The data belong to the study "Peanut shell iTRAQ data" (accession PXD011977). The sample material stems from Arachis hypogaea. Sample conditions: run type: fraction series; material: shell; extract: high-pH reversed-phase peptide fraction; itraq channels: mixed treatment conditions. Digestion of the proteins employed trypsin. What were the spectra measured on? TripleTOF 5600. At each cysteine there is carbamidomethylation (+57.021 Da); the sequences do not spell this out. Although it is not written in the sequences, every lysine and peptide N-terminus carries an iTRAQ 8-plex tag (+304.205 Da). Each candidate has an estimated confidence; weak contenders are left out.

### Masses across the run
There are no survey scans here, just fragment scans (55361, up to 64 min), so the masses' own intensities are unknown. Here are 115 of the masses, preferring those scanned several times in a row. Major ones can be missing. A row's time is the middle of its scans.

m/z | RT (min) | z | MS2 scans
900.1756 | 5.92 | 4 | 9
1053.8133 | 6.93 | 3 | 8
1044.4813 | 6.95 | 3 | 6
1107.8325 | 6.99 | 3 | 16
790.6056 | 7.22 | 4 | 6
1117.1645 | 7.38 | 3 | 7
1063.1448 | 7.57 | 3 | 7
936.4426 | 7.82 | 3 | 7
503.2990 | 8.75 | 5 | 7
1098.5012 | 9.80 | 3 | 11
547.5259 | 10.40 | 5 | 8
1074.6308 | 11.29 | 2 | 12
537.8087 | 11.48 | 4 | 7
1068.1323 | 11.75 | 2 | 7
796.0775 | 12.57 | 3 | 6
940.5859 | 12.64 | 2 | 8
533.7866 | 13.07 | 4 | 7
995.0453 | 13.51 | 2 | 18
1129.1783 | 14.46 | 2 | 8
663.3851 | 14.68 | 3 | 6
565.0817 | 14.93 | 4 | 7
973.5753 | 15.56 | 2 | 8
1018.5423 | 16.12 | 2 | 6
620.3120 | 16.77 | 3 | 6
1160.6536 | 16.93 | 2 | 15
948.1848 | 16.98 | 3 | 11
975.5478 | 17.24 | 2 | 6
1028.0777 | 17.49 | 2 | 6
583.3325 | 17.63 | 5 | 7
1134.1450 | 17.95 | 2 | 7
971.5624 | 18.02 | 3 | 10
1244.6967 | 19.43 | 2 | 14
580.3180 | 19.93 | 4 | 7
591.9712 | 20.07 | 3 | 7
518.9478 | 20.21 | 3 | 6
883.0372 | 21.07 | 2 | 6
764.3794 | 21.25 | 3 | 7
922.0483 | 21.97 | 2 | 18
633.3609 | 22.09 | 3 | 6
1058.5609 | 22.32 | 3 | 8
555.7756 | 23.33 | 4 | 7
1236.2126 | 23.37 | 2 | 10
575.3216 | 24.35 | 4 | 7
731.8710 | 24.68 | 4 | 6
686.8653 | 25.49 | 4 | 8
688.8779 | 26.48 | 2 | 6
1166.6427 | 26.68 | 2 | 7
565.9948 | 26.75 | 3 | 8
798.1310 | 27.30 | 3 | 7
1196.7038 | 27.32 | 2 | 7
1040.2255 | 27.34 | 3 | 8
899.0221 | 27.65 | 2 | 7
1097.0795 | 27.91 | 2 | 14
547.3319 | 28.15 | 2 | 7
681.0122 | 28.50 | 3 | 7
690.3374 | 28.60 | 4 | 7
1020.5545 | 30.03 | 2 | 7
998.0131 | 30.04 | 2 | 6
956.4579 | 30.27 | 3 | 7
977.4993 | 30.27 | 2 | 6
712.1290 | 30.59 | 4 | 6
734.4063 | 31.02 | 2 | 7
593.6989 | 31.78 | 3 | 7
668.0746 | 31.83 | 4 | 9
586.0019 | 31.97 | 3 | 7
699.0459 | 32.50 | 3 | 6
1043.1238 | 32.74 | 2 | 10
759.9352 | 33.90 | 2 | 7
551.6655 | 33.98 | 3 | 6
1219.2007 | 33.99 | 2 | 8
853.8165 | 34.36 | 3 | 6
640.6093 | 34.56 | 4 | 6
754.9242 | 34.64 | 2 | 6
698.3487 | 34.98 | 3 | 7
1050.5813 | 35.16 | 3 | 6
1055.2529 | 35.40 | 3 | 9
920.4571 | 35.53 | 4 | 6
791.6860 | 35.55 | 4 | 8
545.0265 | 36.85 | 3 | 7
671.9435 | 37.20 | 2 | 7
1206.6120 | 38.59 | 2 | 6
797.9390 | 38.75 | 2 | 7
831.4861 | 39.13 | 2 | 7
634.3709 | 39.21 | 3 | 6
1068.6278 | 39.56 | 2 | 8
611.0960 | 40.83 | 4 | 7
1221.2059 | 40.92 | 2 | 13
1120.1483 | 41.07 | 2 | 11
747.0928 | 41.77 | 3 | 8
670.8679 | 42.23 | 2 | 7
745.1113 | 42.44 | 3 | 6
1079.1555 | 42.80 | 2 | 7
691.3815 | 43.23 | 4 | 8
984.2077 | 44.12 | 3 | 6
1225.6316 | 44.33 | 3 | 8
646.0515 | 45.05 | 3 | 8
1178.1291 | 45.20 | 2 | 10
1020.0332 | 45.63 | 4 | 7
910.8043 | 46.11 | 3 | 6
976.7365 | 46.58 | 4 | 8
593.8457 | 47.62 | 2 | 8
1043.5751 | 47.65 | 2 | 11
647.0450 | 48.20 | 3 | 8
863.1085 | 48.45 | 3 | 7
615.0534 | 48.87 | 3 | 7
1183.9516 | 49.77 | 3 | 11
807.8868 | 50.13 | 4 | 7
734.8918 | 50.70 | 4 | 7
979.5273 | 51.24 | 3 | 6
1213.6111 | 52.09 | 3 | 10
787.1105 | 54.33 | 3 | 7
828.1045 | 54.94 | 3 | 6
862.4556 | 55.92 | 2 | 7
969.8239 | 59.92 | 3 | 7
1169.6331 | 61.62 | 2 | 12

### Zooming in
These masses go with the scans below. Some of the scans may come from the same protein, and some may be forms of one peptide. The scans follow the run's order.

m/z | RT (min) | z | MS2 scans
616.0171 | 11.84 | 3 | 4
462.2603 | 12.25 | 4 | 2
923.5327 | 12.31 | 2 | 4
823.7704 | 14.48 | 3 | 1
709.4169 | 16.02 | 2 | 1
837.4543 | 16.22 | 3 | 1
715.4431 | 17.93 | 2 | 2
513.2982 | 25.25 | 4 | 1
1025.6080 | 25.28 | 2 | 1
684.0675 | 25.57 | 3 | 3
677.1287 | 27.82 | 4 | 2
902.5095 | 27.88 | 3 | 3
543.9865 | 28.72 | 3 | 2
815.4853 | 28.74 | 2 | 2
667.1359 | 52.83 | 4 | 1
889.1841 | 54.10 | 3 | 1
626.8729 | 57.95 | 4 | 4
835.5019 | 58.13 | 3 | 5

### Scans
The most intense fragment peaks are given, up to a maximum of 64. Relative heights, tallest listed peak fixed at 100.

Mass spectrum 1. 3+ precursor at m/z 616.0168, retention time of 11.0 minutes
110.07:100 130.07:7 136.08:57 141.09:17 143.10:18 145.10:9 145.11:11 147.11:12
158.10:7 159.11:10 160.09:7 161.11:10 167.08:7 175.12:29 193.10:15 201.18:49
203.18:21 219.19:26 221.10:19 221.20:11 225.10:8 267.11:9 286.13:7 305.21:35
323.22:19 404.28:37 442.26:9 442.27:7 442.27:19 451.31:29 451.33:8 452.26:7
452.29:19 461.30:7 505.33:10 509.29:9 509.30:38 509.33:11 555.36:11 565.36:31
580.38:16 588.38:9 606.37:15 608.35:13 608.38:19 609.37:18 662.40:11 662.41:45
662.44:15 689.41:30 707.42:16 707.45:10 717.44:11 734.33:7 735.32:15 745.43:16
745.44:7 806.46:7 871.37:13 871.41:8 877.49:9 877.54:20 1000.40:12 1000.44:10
Candidates: {"VTTTIGYGSPNK": "99%"}
Fragment matches: 136.08 (immonium Y), 305.21 (intact tag), 404.28 (b(1)), 451.31 (y(1)), 505.33 (b(2)), 565.36 (y(2)), 606.37 (b(3)), 662.41 (y(3)), 689.41 (b(4)-H2O), 707.42 (b(4)), 806.46 (y(5))

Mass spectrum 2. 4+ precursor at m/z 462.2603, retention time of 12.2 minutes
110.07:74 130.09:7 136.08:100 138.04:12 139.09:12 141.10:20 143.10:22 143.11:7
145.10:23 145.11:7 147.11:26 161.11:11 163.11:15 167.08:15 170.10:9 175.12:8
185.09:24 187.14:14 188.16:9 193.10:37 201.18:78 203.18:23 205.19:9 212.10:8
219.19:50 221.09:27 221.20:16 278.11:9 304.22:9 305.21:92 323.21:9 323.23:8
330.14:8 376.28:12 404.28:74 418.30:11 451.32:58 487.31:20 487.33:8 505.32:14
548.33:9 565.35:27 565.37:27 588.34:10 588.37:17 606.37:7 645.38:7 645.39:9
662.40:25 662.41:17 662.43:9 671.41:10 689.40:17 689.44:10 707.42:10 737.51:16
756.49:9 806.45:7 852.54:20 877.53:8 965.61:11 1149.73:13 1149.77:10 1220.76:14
The same neutral mass as scan 1, in a different charge state. The peaks in common include that scan's b(1), b(2), b(3), b(4), y(1), y(2) and y(3).
Candidates: {"VTTTIGYGSPNK": "99%"}
Fragment matches: 136.08 (immonium Y), 278.11 (GYG internal), 305.21 (intact tag), 376.28 (a(1)), 404.28 (b(1)), 451.32 (y(1)), 487.31 (b(2)-H2O), 505.32 (b(2)), 548.33 (y(2)-NH3), 565.37 (y(2)), 588.37 (b(3)-H2O), 606.37 (b(3)), 645.39 (y(3)-NH3), 662.41 (y(3)), 689.40 (b(4)-H2O), 707.42 (b(4)), 877.53 (b(6))

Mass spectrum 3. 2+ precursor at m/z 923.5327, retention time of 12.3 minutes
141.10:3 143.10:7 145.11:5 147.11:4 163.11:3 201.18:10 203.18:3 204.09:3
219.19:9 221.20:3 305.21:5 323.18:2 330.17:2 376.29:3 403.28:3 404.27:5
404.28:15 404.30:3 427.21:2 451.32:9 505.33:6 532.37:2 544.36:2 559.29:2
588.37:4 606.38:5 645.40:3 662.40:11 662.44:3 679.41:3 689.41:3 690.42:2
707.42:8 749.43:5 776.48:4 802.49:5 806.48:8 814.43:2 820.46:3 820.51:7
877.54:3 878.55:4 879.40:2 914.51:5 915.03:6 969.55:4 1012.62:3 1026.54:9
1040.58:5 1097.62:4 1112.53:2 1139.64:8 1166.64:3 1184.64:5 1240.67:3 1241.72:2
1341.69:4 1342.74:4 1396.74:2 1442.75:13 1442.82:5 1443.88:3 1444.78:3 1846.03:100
The same neutral mass as scan 1, at another charge. Recurring here: that scan's b(1), b(2), b(3), b(4), y(1) and y(3).
Candidates: {"VTTTIGYGSPNK": "99%"}
Fragment matches: 305.21 (intact tag), 376.29 (a(1)), 404.28 (b(1)), 451.32 (y(1)), 505.33 (b(2)), 588.37 (b(3)-H2O), 606.38 (b(3)), 645.40 (y(3)-NH3), 662.40 (y(3)), 689.41 (b(4)-H2O), 707.42 (b(4)), 749.43 (y(4)), 802.49 (b(5)-H2O), 806.48 (y(5)), 820.51 (b(5)), 877.54 (b(6)), 914.51 (parent-H2O^2), 915.03 (parent-NH3^2), 969.55 (y(6)), 1026.54 (y(7)), 1040.58 (b(7)), 1097.62 (b(8)), 1139.64 (y(8)), 1166.64 (b(9)-H2O), 1184.64 (b(9)), 1240.67 (y(9)), 1442.75 (y(11)), 1846.03 (parent)

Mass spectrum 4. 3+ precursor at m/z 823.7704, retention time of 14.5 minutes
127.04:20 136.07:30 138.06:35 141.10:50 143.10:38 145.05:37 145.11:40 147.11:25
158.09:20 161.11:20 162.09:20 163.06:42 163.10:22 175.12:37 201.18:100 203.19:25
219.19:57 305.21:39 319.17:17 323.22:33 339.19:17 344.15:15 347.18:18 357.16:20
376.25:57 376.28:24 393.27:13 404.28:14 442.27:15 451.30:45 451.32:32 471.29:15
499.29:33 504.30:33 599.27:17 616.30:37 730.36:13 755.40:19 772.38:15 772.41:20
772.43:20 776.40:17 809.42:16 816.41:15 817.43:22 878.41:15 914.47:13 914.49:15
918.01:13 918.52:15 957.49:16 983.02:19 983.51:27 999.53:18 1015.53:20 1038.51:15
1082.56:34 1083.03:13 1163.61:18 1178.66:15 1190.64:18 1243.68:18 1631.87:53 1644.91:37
Candidates: {"AQPAQNPAGMVLVDRPAEGSR isolated at M+1": "90%"}
Fragment matches: 158.09 (y(1)-NH3), 175.12 (y(1)), 305.21 (intact tag), 319.17 (y(3)), 357.16 (PAGM internal), 376.25 (b(1)), 504.30 (b(2)), 599.27 (y(6)-NH3), 616.30 (y(6)), 772.41 (y(7)), 817.43 (parent-H2O^3), 914.49 (b(6)), 918.01 (b(15)-H2O^2), 983.02 (y(19)^2), 983.51 (y(19)^2 isotope), 1038.51 (y(20)-NH3^2), 1082.56 (y(10)-NH3)

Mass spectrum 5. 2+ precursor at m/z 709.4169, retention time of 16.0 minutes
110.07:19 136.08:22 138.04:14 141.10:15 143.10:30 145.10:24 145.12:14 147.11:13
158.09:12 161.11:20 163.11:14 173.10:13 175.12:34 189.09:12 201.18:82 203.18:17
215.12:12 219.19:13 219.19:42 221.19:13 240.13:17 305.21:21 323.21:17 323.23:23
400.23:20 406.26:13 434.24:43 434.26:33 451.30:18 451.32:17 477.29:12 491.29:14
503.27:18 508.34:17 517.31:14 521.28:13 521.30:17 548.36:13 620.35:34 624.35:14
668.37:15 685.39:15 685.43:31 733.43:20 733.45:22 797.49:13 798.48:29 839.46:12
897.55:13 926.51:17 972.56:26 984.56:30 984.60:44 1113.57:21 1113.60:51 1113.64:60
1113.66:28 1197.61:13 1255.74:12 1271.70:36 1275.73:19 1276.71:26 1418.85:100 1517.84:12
Candidates: {"ESVLPAAVTAR": "99%"}
Fragment matches: 158.09 (y(1)-NH3), 175.12 (y(1)), 240.13 (PAA internal), 406.26 (a(1)), 434.26 (b(1)), 503.27 (b(2)-H2O), 517.31 (y(5)), 521.28 (b(2)), 620.35 (b(3)), 668.37 (y(7)-NH3), 685.39 (y(7)), 733.43 (b(4)), 798.48 (y(8)), 897.55 (y(9)), 972.56 (b(7)), 984.60 (y(10))

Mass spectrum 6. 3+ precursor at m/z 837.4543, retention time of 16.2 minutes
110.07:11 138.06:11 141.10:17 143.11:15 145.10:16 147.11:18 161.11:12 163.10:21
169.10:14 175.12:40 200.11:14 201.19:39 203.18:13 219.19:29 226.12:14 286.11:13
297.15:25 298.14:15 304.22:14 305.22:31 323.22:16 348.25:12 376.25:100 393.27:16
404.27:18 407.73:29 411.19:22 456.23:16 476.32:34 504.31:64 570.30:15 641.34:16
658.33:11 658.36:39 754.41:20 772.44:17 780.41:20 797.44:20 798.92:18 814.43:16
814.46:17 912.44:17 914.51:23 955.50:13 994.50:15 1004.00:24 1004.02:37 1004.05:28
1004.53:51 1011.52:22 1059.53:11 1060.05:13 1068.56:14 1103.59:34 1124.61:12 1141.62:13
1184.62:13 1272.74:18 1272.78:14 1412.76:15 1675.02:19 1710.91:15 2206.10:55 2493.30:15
Candidates: {"AQPAQNPAGMVLVDRPAEVSR": "90%"}
Fragment matches: 175.12 (y(1)), 226.12 (PAG internal), 297.15 (QPA internal), 348.25 (a(1)), 376.25 (b(1)), 407.73 (y(7)^2), 456.23 (y(8)-H2O^2), 476.32 (a(2)), 504.31 (b(2)), 641.34 (y(6)-NH3), 658.36 (y(6)), 798.92 (y(15)^2), 814.46 (y(7)), 912.44 (y(8)-NH3), 914.51 (b(6)), 955.50 (y(18)^2), 1004.02 (y(19)^2), 1004.53 (y(19)^2 isotope), 1011.52 (y(9)-NH3), 1059.53 (y(20)-NH3^2), 1124.61 (y(10)-NH3), 1141.62 (y(10)), 1710.91 (y(16))

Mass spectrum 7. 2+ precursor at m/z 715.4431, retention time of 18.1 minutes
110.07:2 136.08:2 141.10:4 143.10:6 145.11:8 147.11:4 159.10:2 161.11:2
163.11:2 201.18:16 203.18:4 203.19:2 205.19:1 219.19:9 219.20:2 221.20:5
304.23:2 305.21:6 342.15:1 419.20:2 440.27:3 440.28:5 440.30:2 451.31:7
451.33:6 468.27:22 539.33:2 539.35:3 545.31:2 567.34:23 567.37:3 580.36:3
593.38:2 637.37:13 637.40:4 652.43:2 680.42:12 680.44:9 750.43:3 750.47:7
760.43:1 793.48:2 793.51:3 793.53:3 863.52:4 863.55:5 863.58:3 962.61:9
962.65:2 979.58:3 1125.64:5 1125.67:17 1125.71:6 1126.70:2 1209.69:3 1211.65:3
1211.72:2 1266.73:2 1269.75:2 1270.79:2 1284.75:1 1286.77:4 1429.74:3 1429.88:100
Candidates: {"YVILGEK": "85%", "another sequence or form": "15%"}
Fragment matches: 136.08 (immonium Y), 305.21 (intact tag), 440.28 (a(1)), 468.27 (b(1)), 539.35 (a(2)), 567.34 (b(2)), 580.36 (y(2)), 637.37 (y(3)), 652.43 (a(3)), 680.42 (b(3)), 750.47 (y(4)), 793.51 (b(4)), 863.55 (y(5)), 962.61 (y(6)), 979.58 (b(6)), 1429.88 (parent)

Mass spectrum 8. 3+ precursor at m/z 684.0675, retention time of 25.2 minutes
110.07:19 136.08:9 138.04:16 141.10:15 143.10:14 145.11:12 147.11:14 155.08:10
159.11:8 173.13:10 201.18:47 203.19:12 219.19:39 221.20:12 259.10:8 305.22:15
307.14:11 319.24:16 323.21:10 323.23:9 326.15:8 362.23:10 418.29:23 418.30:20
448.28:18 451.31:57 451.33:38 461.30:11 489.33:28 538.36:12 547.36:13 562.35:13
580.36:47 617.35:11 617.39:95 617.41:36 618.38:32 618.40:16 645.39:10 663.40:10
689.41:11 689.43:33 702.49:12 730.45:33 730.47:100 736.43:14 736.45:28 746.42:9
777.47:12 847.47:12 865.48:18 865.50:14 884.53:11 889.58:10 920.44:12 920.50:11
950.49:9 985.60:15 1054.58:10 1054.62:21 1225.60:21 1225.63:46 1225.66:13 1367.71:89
Candidates: {"LAQLPGTSIEGVEK": "99%"}
Fragment matches: 418.30 (b(1)), 451.31 (y(1)), 489.33 (b(2)), 562.35 (y(2)-H2O), 580.36 (y(2)), 617.39 (b(3)), 730.47 (b(4)), 736.45 (y(4)), 847.47 (y(5)-H2O), 865.50 (y(5)), 985.60 (b(7)), 1054.62 (b(8)-H2O)

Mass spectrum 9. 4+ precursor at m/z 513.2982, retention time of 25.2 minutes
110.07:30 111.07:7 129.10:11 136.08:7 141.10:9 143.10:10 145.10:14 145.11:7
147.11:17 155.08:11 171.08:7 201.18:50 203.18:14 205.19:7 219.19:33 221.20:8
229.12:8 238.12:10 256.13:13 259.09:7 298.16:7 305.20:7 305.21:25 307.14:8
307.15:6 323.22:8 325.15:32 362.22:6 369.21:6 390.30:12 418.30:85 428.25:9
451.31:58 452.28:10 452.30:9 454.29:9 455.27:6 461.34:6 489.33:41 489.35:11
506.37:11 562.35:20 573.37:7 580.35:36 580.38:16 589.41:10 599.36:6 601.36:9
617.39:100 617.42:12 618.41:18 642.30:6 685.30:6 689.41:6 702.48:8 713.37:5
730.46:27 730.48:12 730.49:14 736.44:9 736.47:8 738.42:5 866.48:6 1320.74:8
The same neutral mass as scan 8, at another charge and at about the same time. Shared peaks include scan 8's b(1), b(2), b(3), y(1), y(2) and y(4).
Candidates: {"LAQLPGTSIEGVEK": "90%"}
Fragment matches: 305.21 (intact tag), 369.21 (LPGT internal), 390.30 (a(1)), 418.30 (b(1)), 451.31 (y(1)), 461.34 (a(2)), 489.33 (b(2)), 562.35 (y(2)-H2O), 580.35 (y(2)), 617.39 (b(3)), 736.44 (y(4))

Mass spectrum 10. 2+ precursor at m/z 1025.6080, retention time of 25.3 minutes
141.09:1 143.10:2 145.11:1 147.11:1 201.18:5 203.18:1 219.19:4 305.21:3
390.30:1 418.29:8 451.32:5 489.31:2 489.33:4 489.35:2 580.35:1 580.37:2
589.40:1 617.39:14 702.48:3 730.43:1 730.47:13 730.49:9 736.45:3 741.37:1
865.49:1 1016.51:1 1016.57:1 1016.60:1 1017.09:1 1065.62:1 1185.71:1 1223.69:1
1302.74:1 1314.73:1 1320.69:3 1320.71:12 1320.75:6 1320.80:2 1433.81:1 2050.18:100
The same neutral mass as scan 8, at another charge and at about the same time. Shared peaks include scan 8's b(1), b(2), b(3), b(4), y(1), y(2), y(4) and y(5).
Candidates: {"LAQLPGTSIEGVEK": "99%"}
Fragment matches: 390.30 (a(1)), 418.29 (b(1)), 451.32 (y(1)), 489.33 (b(2)), 580.37 (y(2)), 589.40 (a(3)), 617.39 (b(3)), 702.48 (a(4)), 730.47 (b(4)), 736.45 (y(4)), 865.49 (y(5)), 1016.60 (parent-H2O^2), 1017.09 (parent-NH3^2), 1065.62 (y(7)), 1185.71 (b(9)), 1223.69 (y(9)), 1302.74 (y(10)-H2O), 1314.73 (b(10)), 1320.71 (y(10)), 1433.81 (y(11)), 2050.18 (parent)

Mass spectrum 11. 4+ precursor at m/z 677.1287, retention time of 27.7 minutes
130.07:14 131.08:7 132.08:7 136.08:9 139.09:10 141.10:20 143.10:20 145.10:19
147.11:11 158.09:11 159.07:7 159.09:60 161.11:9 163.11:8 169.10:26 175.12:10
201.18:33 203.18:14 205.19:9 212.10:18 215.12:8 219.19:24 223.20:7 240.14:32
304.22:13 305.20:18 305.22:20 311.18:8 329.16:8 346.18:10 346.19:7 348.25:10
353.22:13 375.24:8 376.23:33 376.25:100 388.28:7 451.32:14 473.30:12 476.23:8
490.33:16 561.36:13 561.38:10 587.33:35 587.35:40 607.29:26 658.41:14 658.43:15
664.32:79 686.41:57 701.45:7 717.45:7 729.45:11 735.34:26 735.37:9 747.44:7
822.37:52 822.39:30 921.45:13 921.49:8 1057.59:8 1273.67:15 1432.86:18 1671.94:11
Candidates: {"APNVWAGKPAAIVSAGGGFGGGR": "99%"}
Fragment matches: 141.10 (PA-CO internal), 158.09 (y(1)-NH3), 159.09 (immonium W), 169.10 (PA internal), 175.12 (y(1)), 212.10 (PN internal), 215.12 (y(2)-NH3), 240.14 (PAA internal), 329.16 (y(4)-NH3), 346.18 (y(4)), 348.25 (a(1)), 353.22 (PAAI internal), 376.25 (b(1)), 473.30 (b(2)), 476.23 (y(5)-NH3), 587.35 (b(3)), 607.29 (y(7)), 664.32 (y(8)), 686.41 (b(4)), 735.34 (y(9)), 747.44 (WAGK internal), 822.39 (y(10)), 921.45 (y(11)), 1273.67 (y(15)), 1432.86 (b(8))

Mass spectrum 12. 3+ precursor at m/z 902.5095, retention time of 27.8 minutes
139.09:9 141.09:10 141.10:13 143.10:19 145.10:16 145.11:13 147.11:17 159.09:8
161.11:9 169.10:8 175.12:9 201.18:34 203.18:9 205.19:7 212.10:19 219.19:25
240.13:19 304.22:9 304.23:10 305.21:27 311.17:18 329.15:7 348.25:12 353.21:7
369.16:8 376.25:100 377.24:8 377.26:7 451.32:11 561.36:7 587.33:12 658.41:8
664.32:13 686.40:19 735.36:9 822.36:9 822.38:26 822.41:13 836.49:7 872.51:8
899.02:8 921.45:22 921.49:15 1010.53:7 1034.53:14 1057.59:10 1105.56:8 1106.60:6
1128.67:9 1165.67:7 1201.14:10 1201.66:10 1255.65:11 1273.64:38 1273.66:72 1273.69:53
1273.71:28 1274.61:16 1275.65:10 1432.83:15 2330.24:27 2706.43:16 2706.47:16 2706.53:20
Same neutral mass as scan 11, in a different charge state and at about the same time. Recurring here: that scan's b(1), b(8), y(1), y(8), y(9), y(10), y(11) and y(15).
Candidates: {"APNVWAGKPAAIVSAGGGFGGGR": "90%"}
Fragment matches: 159.09 (immonium W), 175.12 (y(1)), 240.13 (PAA internal), 305.21 (intact tag), 311.17 (PNV internal), 329.15 (y(4)-NH3), 348.25 (a(1)), 376.25 (b(1)), 561.36 (AGK internal), 658.41 (AGKP internal), 664.32 (y(8)), 735.36 (y(9)), 822.38 (y(10)), 836.49 (b(11)^2), 872.51 (b(5)), 921.45 (y(11)), 1034.53 (y(12)), 1105.56 (y(13)), 1255.65 (y(15)-H2O), 1273.66 (y(15)), 1432.83 (b(8)), 2330.24 (y(22))

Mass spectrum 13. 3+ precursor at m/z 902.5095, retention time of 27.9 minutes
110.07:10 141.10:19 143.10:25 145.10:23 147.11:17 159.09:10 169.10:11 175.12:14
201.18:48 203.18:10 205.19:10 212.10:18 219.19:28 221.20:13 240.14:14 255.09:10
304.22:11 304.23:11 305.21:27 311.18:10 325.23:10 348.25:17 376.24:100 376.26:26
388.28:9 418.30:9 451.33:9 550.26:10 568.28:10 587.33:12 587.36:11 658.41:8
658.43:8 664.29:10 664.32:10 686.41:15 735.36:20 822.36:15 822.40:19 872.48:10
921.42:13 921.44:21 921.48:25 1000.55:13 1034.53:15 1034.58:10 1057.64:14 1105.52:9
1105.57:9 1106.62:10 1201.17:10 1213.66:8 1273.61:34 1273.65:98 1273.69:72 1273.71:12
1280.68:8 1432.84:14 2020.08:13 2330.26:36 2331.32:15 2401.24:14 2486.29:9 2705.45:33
Same precursor as scan 12 and at about the same time. Recurring here: scan 12's y(8), y(9), y(10), y(11), y(12), y(13), y(15) and y(22).
Candidates: {"APNVWAGKPAAIVSAGGGFGGGR": "99%"}
Fragment matches: 159.09 (immonium W), 175.12 (y(1)), 305.21 (intact tag), 348.25 (a(1)), 376.24 (b(1)), 550.26 (y(6)), 568.28 (PNVWA internal), 587.33 (b(3)), 664.32 (y(8)), 686.41 (b(4)), 735.36 (y(9)), 822.40 (y(10)), 872.48 (b(5)), 921.44 (y(11)), 1000.55 (b(7)), 1034.53 (y(12)), 1105.57 (y(13)), 1273.65 (y(15)), 1432.84 (b(8)), 2020.08 (y(19)), 2330.26 (y(22))

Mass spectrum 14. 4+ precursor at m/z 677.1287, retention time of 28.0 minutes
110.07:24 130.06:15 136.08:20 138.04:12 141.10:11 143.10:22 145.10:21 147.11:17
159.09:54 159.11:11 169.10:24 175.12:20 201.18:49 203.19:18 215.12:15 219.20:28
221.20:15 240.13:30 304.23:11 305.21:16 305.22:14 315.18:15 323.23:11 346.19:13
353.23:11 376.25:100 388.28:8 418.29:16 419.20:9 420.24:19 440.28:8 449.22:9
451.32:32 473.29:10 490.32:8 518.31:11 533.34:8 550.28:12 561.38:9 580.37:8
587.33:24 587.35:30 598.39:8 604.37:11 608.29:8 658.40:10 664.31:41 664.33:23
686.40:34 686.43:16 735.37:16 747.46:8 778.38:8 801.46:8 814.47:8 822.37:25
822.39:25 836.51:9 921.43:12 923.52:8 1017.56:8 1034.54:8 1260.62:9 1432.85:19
The same precursor as scan 11 and at about the same time. The peaks in common include that scan's b(1), b(3), b(8), y(1), y(4), y(8) and y(10).
Candidates: {"APNVWAGKPAAIVSAGGGFGGGR": "90%"}
Fragment matches: 159.09 (immonium W), 175.12 (y(1)), 240.13 (PAA internal), 346.19 (y(4)), 376.25 (b(1)), 550.28 (y(6)), 587.35 (b(3)), 664.31 (y(8)), 686.43 (b(4)), 735.37 (y(9)), 822.39 (y(10)), 836.51 (b(11)^2), 1034.54 (y(12)), 1432.85 (b(8))

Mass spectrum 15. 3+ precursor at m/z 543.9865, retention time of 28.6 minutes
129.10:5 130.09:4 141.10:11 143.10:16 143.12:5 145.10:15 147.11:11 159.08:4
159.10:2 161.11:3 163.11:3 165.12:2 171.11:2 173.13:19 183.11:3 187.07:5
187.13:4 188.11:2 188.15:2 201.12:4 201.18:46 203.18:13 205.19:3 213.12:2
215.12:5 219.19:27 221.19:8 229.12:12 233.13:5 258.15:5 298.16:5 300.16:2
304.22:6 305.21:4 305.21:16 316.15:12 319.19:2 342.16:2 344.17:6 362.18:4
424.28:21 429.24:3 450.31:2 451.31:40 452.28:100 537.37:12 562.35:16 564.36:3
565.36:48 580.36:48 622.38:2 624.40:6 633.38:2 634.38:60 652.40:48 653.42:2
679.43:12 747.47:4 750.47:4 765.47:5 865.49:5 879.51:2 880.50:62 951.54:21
Candidates: {"FLSIDAVEK": "99%"}
Fragment matches: 143.12 (AV-CO internal), 159.08 (DA-CO internal), 171.11 (AV internal), 173.13 (LS-CO internal), 187.07 (DA internal), 201.12 (LS internal), 305.21 (intact tag), 424.28 (a(1)), 429.24 (LSID internal), 451.31 (y(1)), 452.28 (b(1)), 537.37 (a(2)), 562.35 (y(2)-H2O), 565.36 (b(2)), 580.36 (y(2)), 624.40 (a(3)), 634.38 (b(3)-H2O), 652.40 (b(3)), 679.43 (y(3)), 747.47 (b(4)-H2O), 750.47 (y(4)), 765.47 (b(4)), 865.49 (y(5)), 880.50 (b(5)), 951.54 (b(6))

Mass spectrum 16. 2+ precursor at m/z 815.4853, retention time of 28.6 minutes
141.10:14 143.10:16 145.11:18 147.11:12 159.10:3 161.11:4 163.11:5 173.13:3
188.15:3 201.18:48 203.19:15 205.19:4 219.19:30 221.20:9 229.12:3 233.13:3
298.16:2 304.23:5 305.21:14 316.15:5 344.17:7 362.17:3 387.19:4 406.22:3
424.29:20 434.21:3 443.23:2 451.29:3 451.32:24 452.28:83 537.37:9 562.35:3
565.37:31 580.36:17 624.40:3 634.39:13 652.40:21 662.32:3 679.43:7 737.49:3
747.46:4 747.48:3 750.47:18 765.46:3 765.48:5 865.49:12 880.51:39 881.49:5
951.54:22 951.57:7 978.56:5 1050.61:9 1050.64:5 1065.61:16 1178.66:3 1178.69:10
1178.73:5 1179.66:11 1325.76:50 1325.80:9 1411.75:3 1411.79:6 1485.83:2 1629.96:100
The same neutral mass as scan 15, at another charge and at about the same time. Recurring here: that scan's b(4), b(5), b(6), y(1), y(2), y(3), y(4) and y(5).
Candidates: {"FLSIDAVEK": "99%"}
Fragment matches: 229.12 (ID internal), 305.21 (intact tag), 387.19 (SIDA internal), 424.29 (a(1)), 451.32 (y(1)), 452.28 (b(1)), 537.37 (a(2)), 562.35 (y(2)-H2O), 565.37 (b(2)), 580.36 (y(2)), 624.40 (a(3)), 634.39 (b(3)-H2O), 652.40 (b(3)), 679.43 (y(3)), 737.49 (a(4)), 747.48 (b(4)-H2O), 750.47 (y(4)), 765.48 (b(4)), 865.49 (y(5)), 880.51 (b(5)), 951.54 (b(6)), 978.56 (y(6)), 1050.61 (b(7)), 1065.61 (y(7)), 1178.69 (y(8)), 1179.66 (b(8)), 1629.96 (parent)

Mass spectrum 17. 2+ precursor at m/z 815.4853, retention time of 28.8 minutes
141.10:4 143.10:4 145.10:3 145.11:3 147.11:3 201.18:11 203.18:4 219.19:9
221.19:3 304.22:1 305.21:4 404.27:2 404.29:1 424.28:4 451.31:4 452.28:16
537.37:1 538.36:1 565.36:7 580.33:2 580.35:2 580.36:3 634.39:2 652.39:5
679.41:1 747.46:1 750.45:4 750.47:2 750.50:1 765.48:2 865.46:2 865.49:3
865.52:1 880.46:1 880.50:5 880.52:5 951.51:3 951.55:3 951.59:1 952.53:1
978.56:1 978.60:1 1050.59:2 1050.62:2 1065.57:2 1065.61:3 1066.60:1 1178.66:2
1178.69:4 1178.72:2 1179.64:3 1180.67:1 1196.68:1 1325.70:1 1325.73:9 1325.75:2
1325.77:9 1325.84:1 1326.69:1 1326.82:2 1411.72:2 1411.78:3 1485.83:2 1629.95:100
Same precursor as scan 16 and at about the same time. The peaks in common include scan 16's b(7), b(8), y(1), y(2), y(4), y(5), y(7) and y(8).
Candidates: {"FLSIDAVEK": "99%"}
Fragment matches: 305.21 (intact tag), 424.28 (a(1)), 451.31 (y(1)), 452.28 (b(1)), 537.37 (a(2)), 565.36 (b(2)), 580.36 (y(2)), 634.39 (b(3)-H2O), 652.39 (b(3)), 747.46 (b(4)-H2O), 750.47 (y(4)), 765.48 (b(4)), 865.49 (y(5)), 880.50 (b(5)), 951.55 (b(6)), 1050.62 (b(7)), 1065.61 (y(7)), 1178.69 (y(8)), 1179.64 (b(8))

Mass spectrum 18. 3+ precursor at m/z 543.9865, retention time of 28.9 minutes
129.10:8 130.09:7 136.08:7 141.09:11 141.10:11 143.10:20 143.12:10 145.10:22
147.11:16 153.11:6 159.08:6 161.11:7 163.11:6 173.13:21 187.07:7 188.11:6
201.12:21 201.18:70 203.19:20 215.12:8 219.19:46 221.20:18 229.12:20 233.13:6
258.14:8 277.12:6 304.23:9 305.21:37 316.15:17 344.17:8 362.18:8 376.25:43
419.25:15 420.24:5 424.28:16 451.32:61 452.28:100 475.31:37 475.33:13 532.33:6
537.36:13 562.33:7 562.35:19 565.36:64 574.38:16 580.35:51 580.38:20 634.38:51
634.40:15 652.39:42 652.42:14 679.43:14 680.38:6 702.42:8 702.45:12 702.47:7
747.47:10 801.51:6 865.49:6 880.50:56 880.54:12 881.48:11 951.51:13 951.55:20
The same precursor as scan 15 and at about the same time. The peaks in common include scan 15's b(2), b(3), b(5), b(6), y(1), y(2), y(3) and y(5).
Candidates: {"FLSIDAVEK": "99%"}
Fragment matches: 159.08 (DA-CO internal), 187.07 (DA internal), 229.12 (ID internal), 305.21 (intact tag), 424.28 (a(1)), 451.32 (y(1)), 452.28 (b(1)), 537.36 (a(2)), 562.35 (y(2)-H2O), 565.36 (b(2)), 580.35 (y(2)), 634.38 (b(3)-H2O), 652.39 (b(3)), 679.43 (y(3)), 747.47 (b(4)-H2O), 865.49 (y(5)), 880.50 (b(5)), 951.55 (b(6))

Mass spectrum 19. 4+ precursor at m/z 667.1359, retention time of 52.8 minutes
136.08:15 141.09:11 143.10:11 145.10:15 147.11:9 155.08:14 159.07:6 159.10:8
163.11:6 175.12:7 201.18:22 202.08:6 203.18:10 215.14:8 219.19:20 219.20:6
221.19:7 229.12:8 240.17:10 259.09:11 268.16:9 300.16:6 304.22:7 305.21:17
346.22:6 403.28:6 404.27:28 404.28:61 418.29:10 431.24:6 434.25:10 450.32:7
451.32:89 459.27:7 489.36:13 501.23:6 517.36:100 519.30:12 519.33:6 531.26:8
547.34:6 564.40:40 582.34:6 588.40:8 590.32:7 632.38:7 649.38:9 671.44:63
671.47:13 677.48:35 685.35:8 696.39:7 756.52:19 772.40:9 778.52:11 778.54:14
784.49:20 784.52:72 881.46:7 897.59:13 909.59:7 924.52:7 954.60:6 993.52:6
Candidates: {"VLPGLIGGSADLASSNMTLLK": "45%", "VLPGLLGGSADLASSNMTLLK": "45%"}
Leucine and isoleucine cannot be told apart here.
Fragment matches (first sequence): 202.08 (SN internal), 268.16 (LPG internal), 305.21 (intact tag), 404.28 (b(1)), 451.32 (y(1)), 517.36 (b(2)), 564.40 (y(2)), 671.44 (b(4)), 677.48 (y(3)), 756.52 (a(5)), 778.54 (y(4)), 784.52 (b(5)), 909.59 (y(5))

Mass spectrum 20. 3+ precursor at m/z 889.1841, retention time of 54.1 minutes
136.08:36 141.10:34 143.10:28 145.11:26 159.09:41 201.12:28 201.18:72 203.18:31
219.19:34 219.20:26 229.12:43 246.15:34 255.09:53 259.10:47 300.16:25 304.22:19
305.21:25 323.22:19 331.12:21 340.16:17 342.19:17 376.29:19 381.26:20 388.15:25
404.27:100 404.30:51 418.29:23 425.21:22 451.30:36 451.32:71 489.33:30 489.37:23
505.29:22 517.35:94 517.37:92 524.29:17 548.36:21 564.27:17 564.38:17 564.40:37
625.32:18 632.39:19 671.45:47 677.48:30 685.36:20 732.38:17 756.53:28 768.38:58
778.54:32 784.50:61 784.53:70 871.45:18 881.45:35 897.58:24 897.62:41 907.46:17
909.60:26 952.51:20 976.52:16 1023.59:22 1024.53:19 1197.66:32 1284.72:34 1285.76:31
Candidates: {"VLPGLIGGSADLASSNMTLLK": "45%", "VLPGLLGGSADLASSNMTLLK": "45%"}
Leucine and isoleucine cannot be told apart here.
Fragment matches (first sequence): 300.16 (ADL internal), 376.29 (a(1)), 381.26 (y(4)-NH3^2), 451.32 (y(1)), 489.37 (a(2)), 517.37 (b(2)), 564.40 (y(2)), 671.45 (b(4)), 677.48 (y(3)), 756.53 (a(5)), 778.54 (y(4)), 784.53 (b(5)), 897.62 (b(6)), 909.60 (y(5)), 1197.66 (y(8))

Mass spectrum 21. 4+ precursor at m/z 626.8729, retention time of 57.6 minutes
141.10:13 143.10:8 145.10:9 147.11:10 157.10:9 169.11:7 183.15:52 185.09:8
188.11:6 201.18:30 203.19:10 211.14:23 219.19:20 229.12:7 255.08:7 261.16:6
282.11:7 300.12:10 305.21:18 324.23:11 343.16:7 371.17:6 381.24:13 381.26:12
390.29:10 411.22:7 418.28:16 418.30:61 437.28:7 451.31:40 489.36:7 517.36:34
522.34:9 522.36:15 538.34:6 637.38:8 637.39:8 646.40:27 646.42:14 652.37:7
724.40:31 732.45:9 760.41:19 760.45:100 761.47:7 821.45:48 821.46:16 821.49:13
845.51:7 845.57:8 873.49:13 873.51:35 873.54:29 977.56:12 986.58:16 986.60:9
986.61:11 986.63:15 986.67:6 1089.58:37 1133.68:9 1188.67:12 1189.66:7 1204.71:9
Candidates: {"LVENILFAPILGVPSDAK": "99%"}
Fragment matches: 282.11 (PSD-H2O internal), 300.12 (PSD internal), 305.21 (intact tag), 324.23 (PIL internal), 343.16 (VEN internal), 381.24 (PILG internal), 390.29 (a(1)), 418.30 (b(1)), 451.31 (y(1)), 517.36 (b(2)), 522.36 (y(2)), 637.38 (y(3)), 646.40 (b(3)), 724.40 (y(4)), 732.45 (a(4)), 760.45 (b(4)), 821.46 (y(5)), 873.54 (b(5)), 977.56 (y(7)), 986.61 (b(6)), 1133.68 (b(7)), 1204.71 (b(8))

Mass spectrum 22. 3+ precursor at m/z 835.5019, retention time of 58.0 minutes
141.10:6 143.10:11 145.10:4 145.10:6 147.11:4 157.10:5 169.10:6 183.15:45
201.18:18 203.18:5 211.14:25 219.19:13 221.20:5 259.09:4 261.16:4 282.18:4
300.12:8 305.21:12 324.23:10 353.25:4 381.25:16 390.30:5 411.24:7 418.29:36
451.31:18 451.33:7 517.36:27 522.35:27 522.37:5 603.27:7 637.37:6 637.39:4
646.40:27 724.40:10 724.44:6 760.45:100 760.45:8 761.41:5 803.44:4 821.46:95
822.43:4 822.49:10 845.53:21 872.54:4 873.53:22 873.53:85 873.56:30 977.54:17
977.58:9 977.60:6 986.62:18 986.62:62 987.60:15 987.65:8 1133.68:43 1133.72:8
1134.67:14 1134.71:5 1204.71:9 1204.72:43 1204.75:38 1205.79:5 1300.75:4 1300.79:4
The same neutral mass as scan 21, at another charge and at about the same time. The peaks in common include that scan's b(5), b(6), b(7), b(8), y(2), y(3), y(4) and y(5).
Candidates: {"LVENILFAPILGVPSDAK": "99%"}
Fragment matches: 157.10 (GV internal), 169.10 (AP internal), 183.15 (PI-CO internal), 211.14 (PI internal), 282.18 (API internal), 300.12 (PSD internal), 305.21 (intact tag), 324.23 (PIL internal), 381.25 (PILG internal), 390.30 (a(1)), 411.24 (y(5)^2), 418.29 (b(1)), 517.36 (b(2)), 522.35 (y(2)), 637.39 (y(3)), 646.40 (b(3)), 724.40 (y(4)), 760.45 (b(4)), 803.44 (y(5)-H2O), 821.46 (y(5)), 873.53 (b(5)), 977.54 (y(7)), 986.62 (b(6)), 1133.68 (b(7)), 1204.72 (b(8)), 1300.79 (y(10))

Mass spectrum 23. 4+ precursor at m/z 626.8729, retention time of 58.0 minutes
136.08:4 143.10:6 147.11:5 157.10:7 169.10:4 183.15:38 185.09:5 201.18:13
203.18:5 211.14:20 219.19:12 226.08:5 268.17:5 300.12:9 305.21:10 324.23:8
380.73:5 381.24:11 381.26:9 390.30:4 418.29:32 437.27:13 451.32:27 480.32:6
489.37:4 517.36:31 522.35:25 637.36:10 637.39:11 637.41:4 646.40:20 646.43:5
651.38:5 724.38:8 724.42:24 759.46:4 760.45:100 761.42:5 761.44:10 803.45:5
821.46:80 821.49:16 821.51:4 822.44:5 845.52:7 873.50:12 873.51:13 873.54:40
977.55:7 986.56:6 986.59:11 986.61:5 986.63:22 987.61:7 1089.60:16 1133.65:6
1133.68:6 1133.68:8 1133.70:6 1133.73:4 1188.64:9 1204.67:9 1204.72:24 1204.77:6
Same precursor as scan 21 and at about the same time. Shared peaks include that scan's b(6), b(7), b(8), y(1), y(2), y(3), y(5) and y(7).
Candidates: {"LVENILFAPILGVPSDAK": "99%"}
Fragment matches: 157.10 (GV internal), 169.10 (AP internal), 183.15 (PI-CO internal), 185.09 (PS internal), 211.14 (PI internal), 300.12 (PSD internal), 305.21 (intact tag), 324.23 (PIL internal), 390.30 (a(1)), 418.29 (b(1)), 451.32 (y(1)), 489.37 (a(2)), 517.36 (b(2)), 522.35 (y(2)), 637.39 (y(3)), 646.40 (b(3)), 724.42 (y(4)), 760.45 (b(4)), 803.45 (y(5)-H2O), 821.46 (y(5)), 873.54 (b(5)), 977.55 (y(7)), 986.61 (b(6)), 1133.68 (b(7)), 1204.72 (b(8))

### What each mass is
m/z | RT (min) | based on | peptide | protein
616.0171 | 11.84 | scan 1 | VTTTIGYGSPNK | transketolase (A0A444XUY6)
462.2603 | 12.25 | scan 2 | VTTTIGYGSPNK | transketolase (A0A444XUY6)
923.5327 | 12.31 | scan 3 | VTTTIGYGSPNK | transketolase (A0A444XUY6)
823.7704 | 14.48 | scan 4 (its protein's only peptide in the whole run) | AQPAQNPAGMVLVDRPAEGSR isolated at M+1 | Ras-related protein RHN1 (A0A445DQ87) (rests on one peptide)
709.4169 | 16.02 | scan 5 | ESVLPAAVTAR | transketolase (A0A444XUY6)
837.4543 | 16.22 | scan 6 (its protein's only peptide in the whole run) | AQPAQNPAGMVLVDRPAEVSR | a variant or close relative of Ras-related protein RHN1 (A0A445DQ87) (rests on one peptide)
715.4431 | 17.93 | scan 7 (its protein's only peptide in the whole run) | YVILGEK | ATP synthase subunit gamma (A0A445B3M2) (rests on one peptide)
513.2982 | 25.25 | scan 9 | LAQLPGTSIEGVEK | transketolase (A0A444XUY6)
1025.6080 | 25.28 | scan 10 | LAQLPGTSIEGVEK | transketolase (A0A444XUY6)
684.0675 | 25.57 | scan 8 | LAQLPGTSIEGVEK | transketolase (A0A444XUY6)
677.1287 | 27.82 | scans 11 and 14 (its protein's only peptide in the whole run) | APNVWAGKPAAIVSAGGGFGGGR | NAD(P)H dehydrogenase (quinone) (A0A445CZQ9) (rests on one peptide)
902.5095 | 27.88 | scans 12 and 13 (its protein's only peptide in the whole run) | APNVWAGKPAAIVSAGGGFGGGR | NAD(P)H dehydrogenase (quinone) (A0A445CZQ9) (rests on one peptide)
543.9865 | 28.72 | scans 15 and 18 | FLSIDAVEK | transketolase (A0A444XUY6)
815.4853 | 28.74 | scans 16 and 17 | FLSIDAVEK | transketolase (A0A444XUY6)
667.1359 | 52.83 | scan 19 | VLPGLIGGSADLASSNMTLLK (I or L uncertain) | transketolase (A0A444XUY6)
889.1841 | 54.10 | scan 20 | VLPGLIGGSADLASSNMTLLK (I or L uncertain) | transketolase (A0A444XUY6)
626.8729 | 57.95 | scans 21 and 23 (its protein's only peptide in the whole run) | LVENILFAPILGVPSDAK | glutathione transferase (A0A444WZJ4) (rests on one peptide)
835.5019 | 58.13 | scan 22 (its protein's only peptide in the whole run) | LVENILFAPILGVPSDAK | glutathione transferase (A0A444WZJ4) (rests on one peptide)

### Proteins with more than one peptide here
- Scans 1, 2, 3, 5, 8, 9, 10, 15, 16, 17, 18, 19 and 20: 5 peptides of transketolase (Ahy_B09g099515, A0A444XUY6). These scans cover residues 110-118, 342-353, 467-487, 621-634 and 696-706 of its 761 residues.
- Scans 4 and 6: 2 peptides of Ras-related protein RHN1 (Ahy_A03g011240, A0A445DQ87) or of its close relatives.